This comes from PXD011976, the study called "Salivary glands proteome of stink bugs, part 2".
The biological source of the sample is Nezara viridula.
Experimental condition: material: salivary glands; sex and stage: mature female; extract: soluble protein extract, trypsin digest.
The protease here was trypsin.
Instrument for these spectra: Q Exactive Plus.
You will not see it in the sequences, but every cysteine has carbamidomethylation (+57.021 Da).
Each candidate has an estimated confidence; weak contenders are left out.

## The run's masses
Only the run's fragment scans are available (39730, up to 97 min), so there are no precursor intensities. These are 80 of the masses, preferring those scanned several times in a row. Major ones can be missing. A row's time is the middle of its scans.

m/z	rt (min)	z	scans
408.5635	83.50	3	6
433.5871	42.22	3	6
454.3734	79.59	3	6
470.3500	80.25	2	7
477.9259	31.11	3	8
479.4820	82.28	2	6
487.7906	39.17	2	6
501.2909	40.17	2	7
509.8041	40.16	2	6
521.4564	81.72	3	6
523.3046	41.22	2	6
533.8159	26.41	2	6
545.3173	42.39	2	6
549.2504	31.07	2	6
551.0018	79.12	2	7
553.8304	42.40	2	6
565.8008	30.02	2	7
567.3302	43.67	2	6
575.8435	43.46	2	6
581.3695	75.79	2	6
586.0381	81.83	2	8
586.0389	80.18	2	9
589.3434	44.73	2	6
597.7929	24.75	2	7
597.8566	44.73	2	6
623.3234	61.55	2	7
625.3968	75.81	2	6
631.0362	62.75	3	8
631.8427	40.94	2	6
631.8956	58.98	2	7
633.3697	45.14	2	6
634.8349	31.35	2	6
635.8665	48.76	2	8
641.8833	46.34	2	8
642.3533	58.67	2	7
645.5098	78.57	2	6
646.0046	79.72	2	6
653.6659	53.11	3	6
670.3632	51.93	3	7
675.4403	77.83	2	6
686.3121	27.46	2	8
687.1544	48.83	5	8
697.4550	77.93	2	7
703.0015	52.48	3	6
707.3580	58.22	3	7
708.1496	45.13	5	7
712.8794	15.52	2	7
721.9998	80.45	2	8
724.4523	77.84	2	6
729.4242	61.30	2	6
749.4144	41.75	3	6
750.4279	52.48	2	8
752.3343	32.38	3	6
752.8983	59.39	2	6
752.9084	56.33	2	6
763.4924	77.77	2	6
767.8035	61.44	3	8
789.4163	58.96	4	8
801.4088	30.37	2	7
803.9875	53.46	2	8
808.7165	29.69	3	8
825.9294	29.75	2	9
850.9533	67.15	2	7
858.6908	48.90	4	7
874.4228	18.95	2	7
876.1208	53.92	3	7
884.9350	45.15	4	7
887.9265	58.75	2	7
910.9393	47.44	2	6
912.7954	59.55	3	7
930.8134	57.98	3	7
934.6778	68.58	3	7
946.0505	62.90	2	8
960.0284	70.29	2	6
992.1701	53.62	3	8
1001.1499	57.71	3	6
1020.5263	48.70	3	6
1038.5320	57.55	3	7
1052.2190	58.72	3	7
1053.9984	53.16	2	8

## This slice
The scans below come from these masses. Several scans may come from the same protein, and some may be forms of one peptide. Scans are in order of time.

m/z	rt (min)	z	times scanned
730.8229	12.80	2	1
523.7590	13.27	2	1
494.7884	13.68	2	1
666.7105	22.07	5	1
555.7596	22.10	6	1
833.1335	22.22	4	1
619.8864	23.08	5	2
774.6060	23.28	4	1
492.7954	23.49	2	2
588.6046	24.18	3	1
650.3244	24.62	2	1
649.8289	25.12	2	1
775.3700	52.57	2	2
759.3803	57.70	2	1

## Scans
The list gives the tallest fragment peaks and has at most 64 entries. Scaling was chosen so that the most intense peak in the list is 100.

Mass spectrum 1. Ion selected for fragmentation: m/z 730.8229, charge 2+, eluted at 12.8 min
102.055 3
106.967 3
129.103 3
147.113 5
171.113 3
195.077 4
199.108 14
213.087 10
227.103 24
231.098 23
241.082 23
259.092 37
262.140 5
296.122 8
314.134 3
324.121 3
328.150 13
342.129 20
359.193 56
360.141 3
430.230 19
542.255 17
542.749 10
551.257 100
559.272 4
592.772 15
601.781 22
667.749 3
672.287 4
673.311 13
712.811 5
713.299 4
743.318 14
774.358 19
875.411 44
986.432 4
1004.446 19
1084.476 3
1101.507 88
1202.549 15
What each peak is: y_1 147.113; y_2 262.140; y_3 359.193; y_4 430.230; y_5 559.272; y_6 673.311; y_7 774.358; y_8 875.411; y_9 1004.446; y_10 1101.507; y_10(2+) 551.257; y_11 1202.549; y_11(2+) 601.781; b_2 259.092; b_3 360.141; y_1-18 129.103; y_10-17 1084.476; y_10-17(2+) 542.749; y_11-18(2+) 592.772; b_2-18 241.082; b_3-18 342.129; a_1 102.055; a_2 231.098; internal TP-28 171.113; internal TP 199.108; internal PD 213.087; internal PE 227.103; internal ETP 328.150; internal PETTNE 672.287
Best hit: EETPETTNEAPDK (near certain)

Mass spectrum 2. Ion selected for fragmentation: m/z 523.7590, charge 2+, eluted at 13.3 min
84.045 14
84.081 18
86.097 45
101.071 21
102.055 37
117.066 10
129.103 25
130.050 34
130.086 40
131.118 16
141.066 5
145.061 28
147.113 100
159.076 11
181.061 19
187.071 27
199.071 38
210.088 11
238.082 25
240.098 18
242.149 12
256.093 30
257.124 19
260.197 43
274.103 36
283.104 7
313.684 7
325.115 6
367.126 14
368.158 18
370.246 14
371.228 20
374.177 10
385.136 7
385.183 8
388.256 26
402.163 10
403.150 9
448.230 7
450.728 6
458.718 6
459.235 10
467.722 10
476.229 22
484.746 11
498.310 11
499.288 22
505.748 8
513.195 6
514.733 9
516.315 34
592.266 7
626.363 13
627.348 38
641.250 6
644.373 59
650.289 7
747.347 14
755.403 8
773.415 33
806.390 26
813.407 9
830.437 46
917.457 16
What each peak is: y_1 147.113; y_2 260.197; y_3 388.256; y_4 516.315; y_5 644.373; y_6 773.415; y_7 830.437; y_8(2+) 459.235; b_1 130.050; b_3 274.103; b_4 403.150; y_1-18 129.103; y_1-17 130.086; y_3-18 370.246; y_3-17 371.228; y_4-17 499.288; y_5-17 627.348; y_6-18 755.403; y_7-17 813.407; y_8-17(2+) 450.728; b_2-18 199.071; b_3-18 256.093; b_4-18 385.136; b_5-18 513.195; b_6-18 641.250; a_1 102.055; internal SG-28 117.066; internal SG 145.061; internal GE-28 159.076; internal GE 187.071; internal QL 242.149; internal QQ 257.124; internal QQQ 385.183; internal SGEQ 402.163; immonium E-18 84.045; immonium K-17 84.081; immonium L/I 86.097; immonium Q 101.071
Best hit: (ac)-SSGEQQQLK (near certain)

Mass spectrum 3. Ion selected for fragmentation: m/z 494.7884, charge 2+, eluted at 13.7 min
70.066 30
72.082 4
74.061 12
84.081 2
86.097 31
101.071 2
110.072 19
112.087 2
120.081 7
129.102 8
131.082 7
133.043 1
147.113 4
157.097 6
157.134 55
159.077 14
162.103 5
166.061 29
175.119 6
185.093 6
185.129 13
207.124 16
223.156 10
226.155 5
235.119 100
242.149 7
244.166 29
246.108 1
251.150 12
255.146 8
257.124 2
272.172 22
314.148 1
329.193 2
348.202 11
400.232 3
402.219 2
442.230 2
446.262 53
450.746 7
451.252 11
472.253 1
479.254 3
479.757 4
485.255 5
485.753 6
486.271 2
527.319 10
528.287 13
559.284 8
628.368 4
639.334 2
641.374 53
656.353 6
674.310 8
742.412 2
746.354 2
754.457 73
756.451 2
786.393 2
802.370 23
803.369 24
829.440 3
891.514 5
What each peak is: y_1 175.119; y_2 272.172; y_3 400.232; y_4 528.287; y_5 641.374; y_6 754.457; y_7 891.514; y_7(2+) 446.262; b_2 235.119; b_3 348.202; y_2-17 255.146; a_2 207.124; parent-17(2+) 486.271; internal HI-28 223.156; internal IQ 242.149; internal HI 251.150; internal QQ 257.124; immonium P 70.066; immonium L/I 86.097; immonium Q 101.071; immonium H 110.072; immonium R-17 112.087
Best hit: PHIIQQPR (near certain)

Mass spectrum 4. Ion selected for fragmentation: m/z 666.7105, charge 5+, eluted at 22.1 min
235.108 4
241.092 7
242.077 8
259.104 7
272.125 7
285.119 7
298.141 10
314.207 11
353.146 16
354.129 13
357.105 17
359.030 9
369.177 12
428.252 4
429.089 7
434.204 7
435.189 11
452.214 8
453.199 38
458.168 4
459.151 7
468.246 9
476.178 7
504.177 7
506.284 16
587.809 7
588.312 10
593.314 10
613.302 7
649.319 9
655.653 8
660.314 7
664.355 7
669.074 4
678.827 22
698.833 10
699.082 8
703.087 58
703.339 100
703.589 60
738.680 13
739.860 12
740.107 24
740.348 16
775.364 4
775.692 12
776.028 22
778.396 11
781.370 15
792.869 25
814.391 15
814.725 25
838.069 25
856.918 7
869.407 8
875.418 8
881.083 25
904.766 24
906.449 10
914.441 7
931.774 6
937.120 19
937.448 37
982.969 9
What each peak is: y_4 506.284; y_5 593.314; y_6 664.355; y_7 778.396; y_8 906.449; y_12(2+) 678.827; y_14(2+) 792.869; y_15(2+) 856.918; y_19(3+) 738.680; y_20(3+) 781.370; y_21(3+) 814.391; y_22(3+) 838.069; y_23(3+) 881.083; y_24(3+) 904.766; y_25(3+) 937.120; b_3 259.104; b_3-18 241.092; b_3-17 242.077; b_4-17 357.105; b_5-17 504.177; internal AEA 272.125; internal PAE 298.141; internal PAEA 369.177; internal PAEAV 468.246; y_21(3+) isotope 814.725; y_25(3+) isotope 937.448
Best hit: GNSDFPAEAVQSYHNKPMPSHEQNASPRPH (near certain)

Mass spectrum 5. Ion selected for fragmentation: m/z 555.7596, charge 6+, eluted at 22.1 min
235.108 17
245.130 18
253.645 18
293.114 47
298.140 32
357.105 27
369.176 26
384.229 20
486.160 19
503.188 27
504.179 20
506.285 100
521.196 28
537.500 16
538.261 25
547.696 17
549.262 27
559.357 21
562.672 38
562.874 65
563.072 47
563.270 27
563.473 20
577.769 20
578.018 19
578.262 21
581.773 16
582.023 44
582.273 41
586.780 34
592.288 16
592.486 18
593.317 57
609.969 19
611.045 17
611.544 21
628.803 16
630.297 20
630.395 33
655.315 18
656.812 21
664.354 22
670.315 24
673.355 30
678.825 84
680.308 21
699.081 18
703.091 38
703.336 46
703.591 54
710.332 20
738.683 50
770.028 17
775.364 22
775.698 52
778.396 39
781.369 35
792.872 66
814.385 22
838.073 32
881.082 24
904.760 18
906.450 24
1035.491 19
Same neutral mass as scan 4, at another charge and at about the same time. Shared peaks include scan 4's y_12(2+), y_14(2+), y_19(3+), y_20(3+), y_21(3+), y_22(3+), y_23(3+) and y_24(3+).
What each peak is: y_4 506.285; y_4(2+) 253.645; y_5 593.317; y_6 664.354; y_7 778.396; y_8 906.450; y_9 1035.491; y_10(2+) 586.780; y_11(2+) 630.297; y_12(2+) 678.825; y_14(2+) 792.872; y_17(3+) 655.315; y_19(3+) 738.683; y_20(3+) 781.369; y_21(3+) 814.385; y_22(3+) 838.073; y_23(3+) 881.082; y_24(3+) 904.760; b_5 521.196; y_4-17(2+) 245.130; y_10-18(2+) 577.769; y_10-17(2+) 578.262; y_12-17(2+) 670.315; b_4-17 357.105; b_5-18 503.188; b_5-17 504.179; internal PAE 298.140; internal PAEA 369.176
Best hit: GNSDFPAEAVQSYHNKPMPSHEQNASPRPH (near certain)

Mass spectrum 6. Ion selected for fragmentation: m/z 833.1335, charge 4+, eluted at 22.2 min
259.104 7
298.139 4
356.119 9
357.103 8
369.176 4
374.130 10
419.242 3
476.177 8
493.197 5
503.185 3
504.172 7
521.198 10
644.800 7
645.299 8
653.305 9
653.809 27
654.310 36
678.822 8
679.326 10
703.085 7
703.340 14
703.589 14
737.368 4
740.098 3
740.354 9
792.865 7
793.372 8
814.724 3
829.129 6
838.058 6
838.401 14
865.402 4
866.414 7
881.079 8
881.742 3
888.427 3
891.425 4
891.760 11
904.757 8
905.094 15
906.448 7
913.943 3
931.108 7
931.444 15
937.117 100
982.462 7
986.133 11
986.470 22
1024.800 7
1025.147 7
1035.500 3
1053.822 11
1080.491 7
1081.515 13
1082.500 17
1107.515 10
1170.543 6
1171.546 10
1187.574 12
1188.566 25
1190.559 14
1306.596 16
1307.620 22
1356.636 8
Same neutral mass as scan 5, in a different charge state and at about the same time. Shared peaks include scan 5's b_5, y_8, y_9, y_12(2+), y_14(2+), y_22(3+), y_23(3+) and y_24(3+).
What each peak is: y_8 906.448; y_9 1035.500; y_12 1356.636; y_12(2+) 678.822; y_14(2+) 792.865; y_16(2+) 913.943; y_17(2+) 982.462; y_19(2+) 1107.515; y_20(2+) 1171.546; y_22(3+) 838.058; y_23(3+) 881.079; y_24(3+) 904.757; y_25(3+) 937.117; y_26(3+) 986.133; b_3 259.104; b_4 374.130; b_5 521.198; y_8-18 888.427; b_4-18 356.119; b_4-17 357.103; b_5-18 503.185; b_5-17 504.172; internal PAE 298.139; internal PAEA 369.176; y_12(2+) isotope 679.326; y_14(2+) isotope 793.372; y_24(3+) isotope 905.094; y_26(3+) isotope 986.470
Best hit: GNSDFPAEAVQSYHNKPMPSHEQNASPRPH (very likely)

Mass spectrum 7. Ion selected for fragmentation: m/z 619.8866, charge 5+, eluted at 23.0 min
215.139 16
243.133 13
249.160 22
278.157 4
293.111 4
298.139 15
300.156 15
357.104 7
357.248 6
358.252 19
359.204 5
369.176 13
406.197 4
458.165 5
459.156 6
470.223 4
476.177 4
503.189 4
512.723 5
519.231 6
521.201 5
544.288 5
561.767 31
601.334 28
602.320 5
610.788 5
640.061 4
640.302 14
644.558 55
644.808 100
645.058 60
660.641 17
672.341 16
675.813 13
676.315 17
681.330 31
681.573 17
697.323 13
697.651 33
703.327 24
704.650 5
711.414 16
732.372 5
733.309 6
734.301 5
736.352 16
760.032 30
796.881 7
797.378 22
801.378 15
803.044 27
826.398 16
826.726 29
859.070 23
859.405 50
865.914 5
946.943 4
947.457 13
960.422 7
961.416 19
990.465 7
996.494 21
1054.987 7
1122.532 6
Relative to scan 6, this peptide measures about 234.11 Da lighter. The peaks in common include scan 6's b_5. Shifted by that mass, divided by the ion's charge: scan 6's y_8 to 672.341 (y_6 here), y_9 to 801.378 (y_7 here), y_12 to 1122.532 (y_10 here), y_12(2+) to 561.767 (y_10(2+) here), y_14(2+) to 675.813 (y_12(2+) here).
What each peak is: y_3 359.204; y_5 544.288; y_6 672.341; y_7 801.378; y_10 1122.532; y_10(2+) 561.767; y_12(2+) 675.813; y_14(2+) 796.881; y_16(2+) 946.943; y_17(2+) 990.465; y_17(3+) 660.641; y_18(3+) 703.327; y_19(3+) 736.352; y_20(3+) 760.032; y_21(3+) 803.044; y_22(3+) 826.726; y_23(3+) 859.070; b_5 521.201; b_4-17 357.104; b_5-18 503.189; internal PAE 298.139; internal EAV 300.156; internal PAEA 369.176; y_12(2+) isotope 676.315; y_23(3+) isotope 859.405
Best hit: GNSDFPAEAVQSYHNKPMPSHEQNASPR (near certain)

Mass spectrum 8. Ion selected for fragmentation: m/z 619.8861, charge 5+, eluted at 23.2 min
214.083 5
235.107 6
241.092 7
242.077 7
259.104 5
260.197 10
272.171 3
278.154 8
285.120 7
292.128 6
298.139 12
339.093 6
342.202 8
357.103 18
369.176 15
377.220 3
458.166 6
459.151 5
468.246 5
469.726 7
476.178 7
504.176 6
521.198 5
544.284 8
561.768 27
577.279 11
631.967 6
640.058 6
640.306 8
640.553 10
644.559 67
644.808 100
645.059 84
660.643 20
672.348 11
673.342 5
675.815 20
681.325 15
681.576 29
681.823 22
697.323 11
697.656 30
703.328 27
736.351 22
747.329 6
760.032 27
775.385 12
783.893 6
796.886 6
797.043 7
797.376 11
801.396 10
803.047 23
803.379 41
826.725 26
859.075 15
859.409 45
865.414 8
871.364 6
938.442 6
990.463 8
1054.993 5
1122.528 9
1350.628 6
The same precursor as scan 7 and at about the same time. Recurring here: scan 7's y_17(2+), y_17(3+), y_18(3+), y_19(3+), y_20(3+), y_21(3+), y_22(3+) and y_23(3+).
What each peak is: y_2 272.171; y_5 544.284; y_6 672.348; y_8 938.442; y_8(2+) 469.726; y_10 1122.528; y_10(2+) 561.768; y_12 1350.628; y_12(2+) 675.815; y_14(2+) 796.886; y_15(2+) 865.414; y_15(3+) 577.279; y_17(2+) 990.463; y_17(3+) 660.643; y_18(3+) 703.328; y_19(3+) 736.351; y_20(3+) 760.032; y_21(3+) 803.047; y_22(3+) 826.725; y_23(3+) 859.075; b_3 259.104; b_5 521.198; b_3-18 241.092; b_3-17 242.077; b_4-17 357.103; b_5-17 504.176; b_9-18 871.364; internal PAE 298.139; internal PAEA 369.176; internal PAEAV 468.246; y_21(3+) isotope 803.379; y_23(3+) isotope 859.409
Best hit: GNSDFPAEAVQSYHNKPMPSHEQNASPR (near certain)

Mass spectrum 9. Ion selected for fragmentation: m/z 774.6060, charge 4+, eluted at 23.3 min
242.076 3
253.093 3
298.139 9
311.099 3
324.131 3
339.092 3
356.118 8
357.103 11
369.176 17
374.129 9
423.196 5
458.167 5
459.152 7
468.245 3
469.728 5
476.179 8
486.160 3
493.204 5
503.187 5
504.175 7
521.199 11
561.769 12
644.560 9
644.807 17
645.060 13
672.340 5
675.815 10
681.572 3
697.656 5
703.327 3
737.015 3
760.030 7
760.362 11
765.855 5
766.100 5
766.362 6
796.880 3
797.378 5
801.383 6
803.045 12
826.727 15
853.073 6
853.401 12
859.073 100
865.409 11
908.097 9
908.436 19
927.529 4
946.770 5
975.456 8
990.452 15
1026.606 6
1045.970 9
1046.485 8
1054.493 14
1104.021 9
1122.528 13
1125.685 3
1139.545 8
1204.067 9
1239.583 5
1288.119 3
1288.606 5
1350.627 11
Same neutral mass as scan 8, at another charge and at about the same time. Shared peaks include that scan's y_14(2+), y_15(2+), y_17(2+), y_18(3+), y_20(3+), y_21(3+), y_22(3+) and y_23(3+).
What each peak is: y_6 672.340; y_7 801.383; y_8(2+) 469.728; y_10 1122.528; y_10(2+) 561.769; y_12 1350.627; y_12(2+) 675.815; y_14(2+) 796.880; y_15(2+) 865.409; y_17(2+) 990.452; y_18(2+) 1054.493; y_18(3+) 703.327; y_19(2+) 1104.021; y_20(2+) 1139.545; y_20(3+) 760.030; y_21(2+) 1204.067; y_21(3+) 803.045; y_22(2+) 1239.583; y_22(3+) 826.727; y_23(2+) 1288.119; y_23(3+) 859.073; y_24(3+) 908.097; y_26(3+) 975.456; b_4 374.129; b_5 521.199; y_18-17(2+) 1045.970; b_3-17 242.076; b_4-18 356.118; b_4-17 357.103; b_5-18 503.187; b_5-17 504.175; a_5 493.204; internal PAE 298.139; internal PAEA 369.176; internal PAEAV 468.245; y_20(3+) isotope 760.362; y_14(2+) isotope 797.378; y_24(3+) isotope 908.436
Best hit: GNSDFPAEAVQSYHNKPMPSHEQNASPR (near certain)

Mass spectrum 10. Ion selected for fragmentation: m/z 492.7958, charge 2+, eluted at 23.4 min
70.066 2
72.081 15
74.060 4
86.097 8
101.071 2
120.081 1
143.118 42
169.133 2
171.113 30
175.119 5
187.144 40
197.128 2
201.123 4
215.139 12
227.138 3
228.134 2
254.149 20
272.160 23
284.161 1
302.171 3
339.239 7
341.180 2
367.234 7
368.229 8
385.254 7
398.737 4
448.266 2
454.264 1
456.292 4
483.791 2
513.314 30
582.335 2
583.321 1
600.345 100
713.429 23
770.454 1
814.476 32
What each peak is: y_1 175.119; y_3 385.254; y_4 456.292; y_5 513.314; y_7 713.429; y_8 814.476; b_2 171.113; b_3 272.160; y_3-17 368.229; y_6-17 583.321; y_8-18(2+) 398.737; b_3-18 254.149; b_4-18 367.234; b_5-18 454.264; a_2 143.118; parent-18(2+) 483.791; internal TI-28 187.144; internal TI-18 197.128; internal VT 201.123; internal TI 215.139; internal TIS-18 284.161; internal TIS 302.171; immonium P 70.066; immonium V 72.081; immonium T 74.060; immonium L/I 86.097
Best hit: AVTISGAPIR (near certain)

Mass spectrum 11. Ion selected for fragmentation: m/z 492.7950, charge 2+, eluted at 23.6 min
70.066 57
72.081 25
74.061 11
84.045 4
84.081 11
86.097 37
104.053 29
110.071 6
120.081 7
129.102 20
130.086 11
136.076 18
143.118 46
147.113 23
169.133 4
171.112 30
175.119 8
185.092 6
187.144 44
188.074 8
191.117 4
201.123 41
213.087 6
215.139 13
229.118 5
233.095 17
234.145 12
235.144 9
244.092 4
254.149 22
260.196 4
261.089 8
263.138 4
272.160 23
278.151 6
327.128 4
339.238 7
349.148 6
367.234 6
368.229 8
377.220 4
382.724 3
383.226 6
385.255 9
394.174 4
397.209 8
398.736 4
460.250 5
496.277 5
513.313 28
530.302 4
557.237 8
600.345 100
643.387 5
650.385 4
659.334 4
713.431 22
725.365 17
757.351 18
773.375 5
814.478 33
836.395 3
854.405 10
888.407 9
The same precursor as scan 10 and at about the same time. Recurring here: that scan's b_2, b_3, y_1, y_3, y_5, y_7 and y_8.
What each peak is: y_1 175.119; y_3 385.255; y_5 513.313; y_7 713.431; y_8 814.478; b_2 171.112; b_3 272.160; y_3-17 368.229; y_8-18(2+) 398.736; b_3-18 254.149; b_4-18 367.234; a_2 143.118; internal TI-28 187.144; internal VT 201.123; internal TI 215.139; immonium P 70.066; immonium V 72.081; immonium T 74.061; immonium L/I 86.097
Best hit: AVTISGAPIR (near certain)

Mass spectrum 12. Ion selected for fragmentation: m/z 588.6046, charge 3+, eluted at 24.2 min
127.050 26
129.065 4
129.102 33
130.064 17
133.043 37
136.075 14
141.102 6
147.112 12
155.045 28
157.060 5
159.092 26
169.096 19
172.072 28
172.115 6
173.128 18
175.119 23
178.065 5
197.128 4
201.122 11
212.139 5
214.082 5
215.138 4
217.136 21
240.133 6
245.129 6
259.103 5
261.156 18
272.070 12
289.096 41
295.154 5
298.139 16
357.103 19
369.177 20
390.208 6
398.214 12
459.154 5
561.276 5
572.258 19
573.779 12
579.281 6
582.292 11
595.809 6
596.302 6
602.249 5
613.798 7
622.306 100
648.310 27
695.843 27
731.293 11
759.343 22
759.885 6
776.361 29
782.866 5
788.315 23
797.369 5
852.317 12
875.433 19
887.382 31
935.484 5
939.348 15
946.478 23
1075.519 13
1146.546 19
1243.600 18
What each peak is: y_1 147.112; y_2 261.156; y_3 398.214; y_4 561.276; y_5 648.310; y_6 776.361; y_7 875.433; y_8 946.478; y_9 1075.519; y_10 1146.546; y_10(2+) 573.779; y_11 1243.600; y_11(2+) 622.306; y_12(2+) 695.843; b_2 172.072; b_3 259.103; y_1-18 129.102; y_6-17 759.343; y_11-17(2+) 613.798; b_2-17 155.045; b_4-17 357.103; internal PA-28 141.102; internal PA 169.096; internal FP 245.129; internal PAE 298.139; internal PAEA 369.177; internal PAEAVQ 596.302; immonium Y 136.075
Best hit: GNSDFPAEAVQSYHNK (near certain)

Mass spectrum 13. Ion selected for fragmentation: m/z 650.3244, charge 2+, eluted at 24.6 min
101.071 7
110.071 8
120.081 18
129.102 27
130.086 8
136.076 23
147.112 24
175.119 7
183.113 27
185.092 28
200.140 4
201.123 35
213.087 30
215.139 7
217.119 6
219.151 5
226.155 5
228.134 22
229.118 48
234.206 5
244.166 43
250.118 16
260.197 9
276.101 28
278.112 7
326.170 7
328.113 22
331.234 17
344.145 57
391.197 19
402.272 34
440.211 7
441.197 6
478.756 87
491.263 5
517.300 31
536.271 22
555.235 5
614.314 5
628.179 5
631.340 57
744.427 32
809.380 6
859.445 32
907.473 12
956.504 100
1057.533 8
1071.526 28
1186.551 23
What each peak is: y_1 147.112; y_2 260.197; y_3 331.234; y_4 402.272; y_5 517.300; y_6 631.340; y_7 744.427; y_8 859.445; y_9 956.504; y_9(2+) 478.756; y_10 1071.526; y_10(2+) 536.271; y_11 1186.551; b_2 229.118; b_3 344.145; b_4 441.197; y_1-18 129.102; y_1-17 130.086; y_6-17 614.314; a_2 201.123; internal DP-28 185.092; internal LN-28 200.140; internal DP 213.087; internal LN 228.134; internal PDL 326.170; internal DDP 328.113; internal PDLN 440.211
Best hit: LDDPDLNN(deam)AALK (very likely)

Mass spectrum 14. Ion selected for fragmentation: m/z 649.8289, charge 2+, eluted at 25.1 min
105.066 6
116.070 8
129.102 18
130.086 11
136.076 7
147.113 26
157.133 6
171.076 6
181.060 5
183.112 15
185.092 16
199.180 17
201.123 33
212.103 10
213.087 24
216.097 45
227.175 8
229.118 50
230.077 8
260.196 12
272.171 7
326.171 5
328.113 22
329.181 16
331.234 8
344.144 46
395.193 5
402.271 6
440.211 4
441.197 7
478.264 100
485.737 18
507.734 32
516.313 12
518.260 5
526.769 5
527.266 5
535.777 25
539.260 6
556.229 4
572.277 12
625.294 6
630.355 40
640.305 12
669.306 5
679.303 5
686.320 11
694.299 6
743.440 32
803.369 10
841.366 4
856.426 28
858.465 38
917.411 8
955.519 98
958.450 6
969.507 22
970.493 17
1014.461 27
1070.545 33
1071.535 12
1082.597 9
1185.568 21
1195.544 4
Compared with scan 13, this peptide measures about 0.99 Da lighter. Shared peaks include that scan's b_2, b_3, b_4, y_1, y_2, y_3 and y_4. Shifted by that mass: that scan's y_5 to 516.313, y_6 to 630.355, y_7 to 743.440, y_8 to 858.465, y_9 to 955.519.
What each peak is: y_1 147.113; y_2 260.196; y_3 331.234; y_4 402.271; y_5 516.313; y_6 630.355; y_7 743.440; y_8 858.465; y_9 955.519; y_9(2+) 478.264; y_10 1070.545; y_10(2+) 535.777; y_11 1185.568; b_2 229.118; b_3 344.144; b_4 441.197; b_5 556.229; b_6 669.306; y_1-18 129.102; y_1-17 130.086; y_10-18(2+) 526.769; y_10-17(2+) 527.266; a_2 201.123; internal DP-28 185.092; internal DP 213.087; internal PDL 326.171; internal DDP 328.113; internal PDLN 440.211; internal PDLNNA 625.294
Best hit: LDDPDLNNAALK (very likely)

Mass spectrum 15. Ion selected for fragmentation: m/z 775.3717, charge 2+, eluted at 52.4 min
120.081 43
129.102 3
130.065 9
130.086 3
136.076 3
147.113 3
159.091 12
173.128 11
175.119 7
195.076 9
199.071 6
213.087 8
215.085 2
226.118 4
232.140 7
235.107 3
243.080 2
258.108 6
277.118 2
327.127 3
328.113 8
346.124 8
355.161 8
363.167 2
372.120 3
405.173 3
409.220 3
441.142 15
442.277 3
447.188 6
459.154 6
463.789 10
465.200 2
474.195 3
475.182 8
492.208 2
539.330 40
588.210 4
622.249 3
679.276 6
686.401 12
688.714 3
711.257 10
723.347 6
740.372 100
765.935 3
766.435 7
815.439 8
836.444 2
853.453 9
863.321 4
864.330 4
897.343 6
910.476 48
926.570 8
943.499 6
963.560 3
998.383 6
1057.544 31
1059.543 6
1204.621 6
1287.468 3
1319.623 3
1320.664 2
What each peak is: no ion series assigned
Best hit: none found
A peptide near this m/z would explain some peaks: ETNFFGIPAYSFR (2+, m/z 774.88): y_1 175.119; y_3 409.220; b_4 492.208; y_6 740.372; y_7 853.453; y_8 910.476; y_9 1057.544; y_10 1204.621

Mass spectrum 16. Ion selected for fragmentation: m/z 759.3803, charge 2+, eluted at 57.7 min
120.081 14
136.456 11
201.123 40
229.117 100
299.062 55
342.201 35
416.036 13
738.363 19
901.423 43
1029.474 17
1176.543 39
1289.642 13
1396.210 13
What each peak is: y_6 738.363; y_7 901.423; y_8 1029.474; y_9 1176.543; y_10 1289.642; b_2 229.117; b_3 342.201; a_2 201.123; immonium F 120.081
Best hit: VELFQYLEDFSK (very likely)

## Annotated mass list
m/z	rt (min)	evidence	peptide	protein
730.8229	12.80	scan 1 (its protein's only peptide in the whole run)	EETPETTNEAPDK	Retrovirus-related Pol polyprotein from transposon 17.6 (A0A9P0H2U5) (rests on one peptide)
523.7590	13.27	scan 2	(ac)-SSGEQQQLK	Death-associated protein 1 (A0A9P0EFV4)
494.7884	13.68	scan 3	PHIIQQPR	Death-associated protein 1 (A0A9P0EFV4)
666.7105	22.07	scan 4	GNSDFPAEAVQSYHNKPMPSHEQNASPRPH	Death-associated protein 1 (A0A9P0EFV4)
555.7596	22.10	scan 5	GNSDFPAEAVQSYHNKPMPSHEQNASPRPH	Death-associated protein 1 (A0A9P0EFV4)
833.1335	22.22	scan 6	GNSDFPAEAVQSYHNKPMPSHEQNASPRPH	Death-associated protein 1 (A0A9P0EFV4)
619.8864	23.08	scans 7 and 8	GNSDFPAEAVQSYHNKPMPSHEQNASPR	Death-associated protein 1 (A0A9P0EFV4)
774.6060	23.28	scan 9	GNSDFPAEAVQSYHNKPMPSHEQNASPR	Death-associated protein 1 (A0A9P0EFV4)
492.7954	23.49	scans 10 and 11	AVTISGAPIR	Death-associated protein 1 (A0A9P0EFV4)
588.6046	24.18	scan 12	GNSDFPAEAVQSYHNK	Death-associated protein 1 (A0A9P0EFV4)
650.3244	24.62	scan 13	LDDPDLNN(deam)AALK	Death-associated protein 1 (A0A9P0EFV4)
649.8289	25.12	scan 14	LDDPDLNNAALK	Death-associated protein 1 (A0A9P0EFV4)
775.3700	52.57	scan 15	unlabelled	-
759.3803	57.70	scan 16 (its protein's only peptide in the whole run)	VELFQYLEDFSK	Regulator of nonsense transcripts 2 (A0A9P0DXA0) (rests on one peptide)

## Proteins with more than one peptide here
- Scans 2, 3, 4, 5, 6, 7, 8, 9, 10, 11, 12, 13 and 14: 7 peptides of Death-associated protein 1 (NEZAVI_LOCUS3767, A0A9P0EFV4). These scans cover residues 2-10, 37-48 and 56-101 of its 102 residues.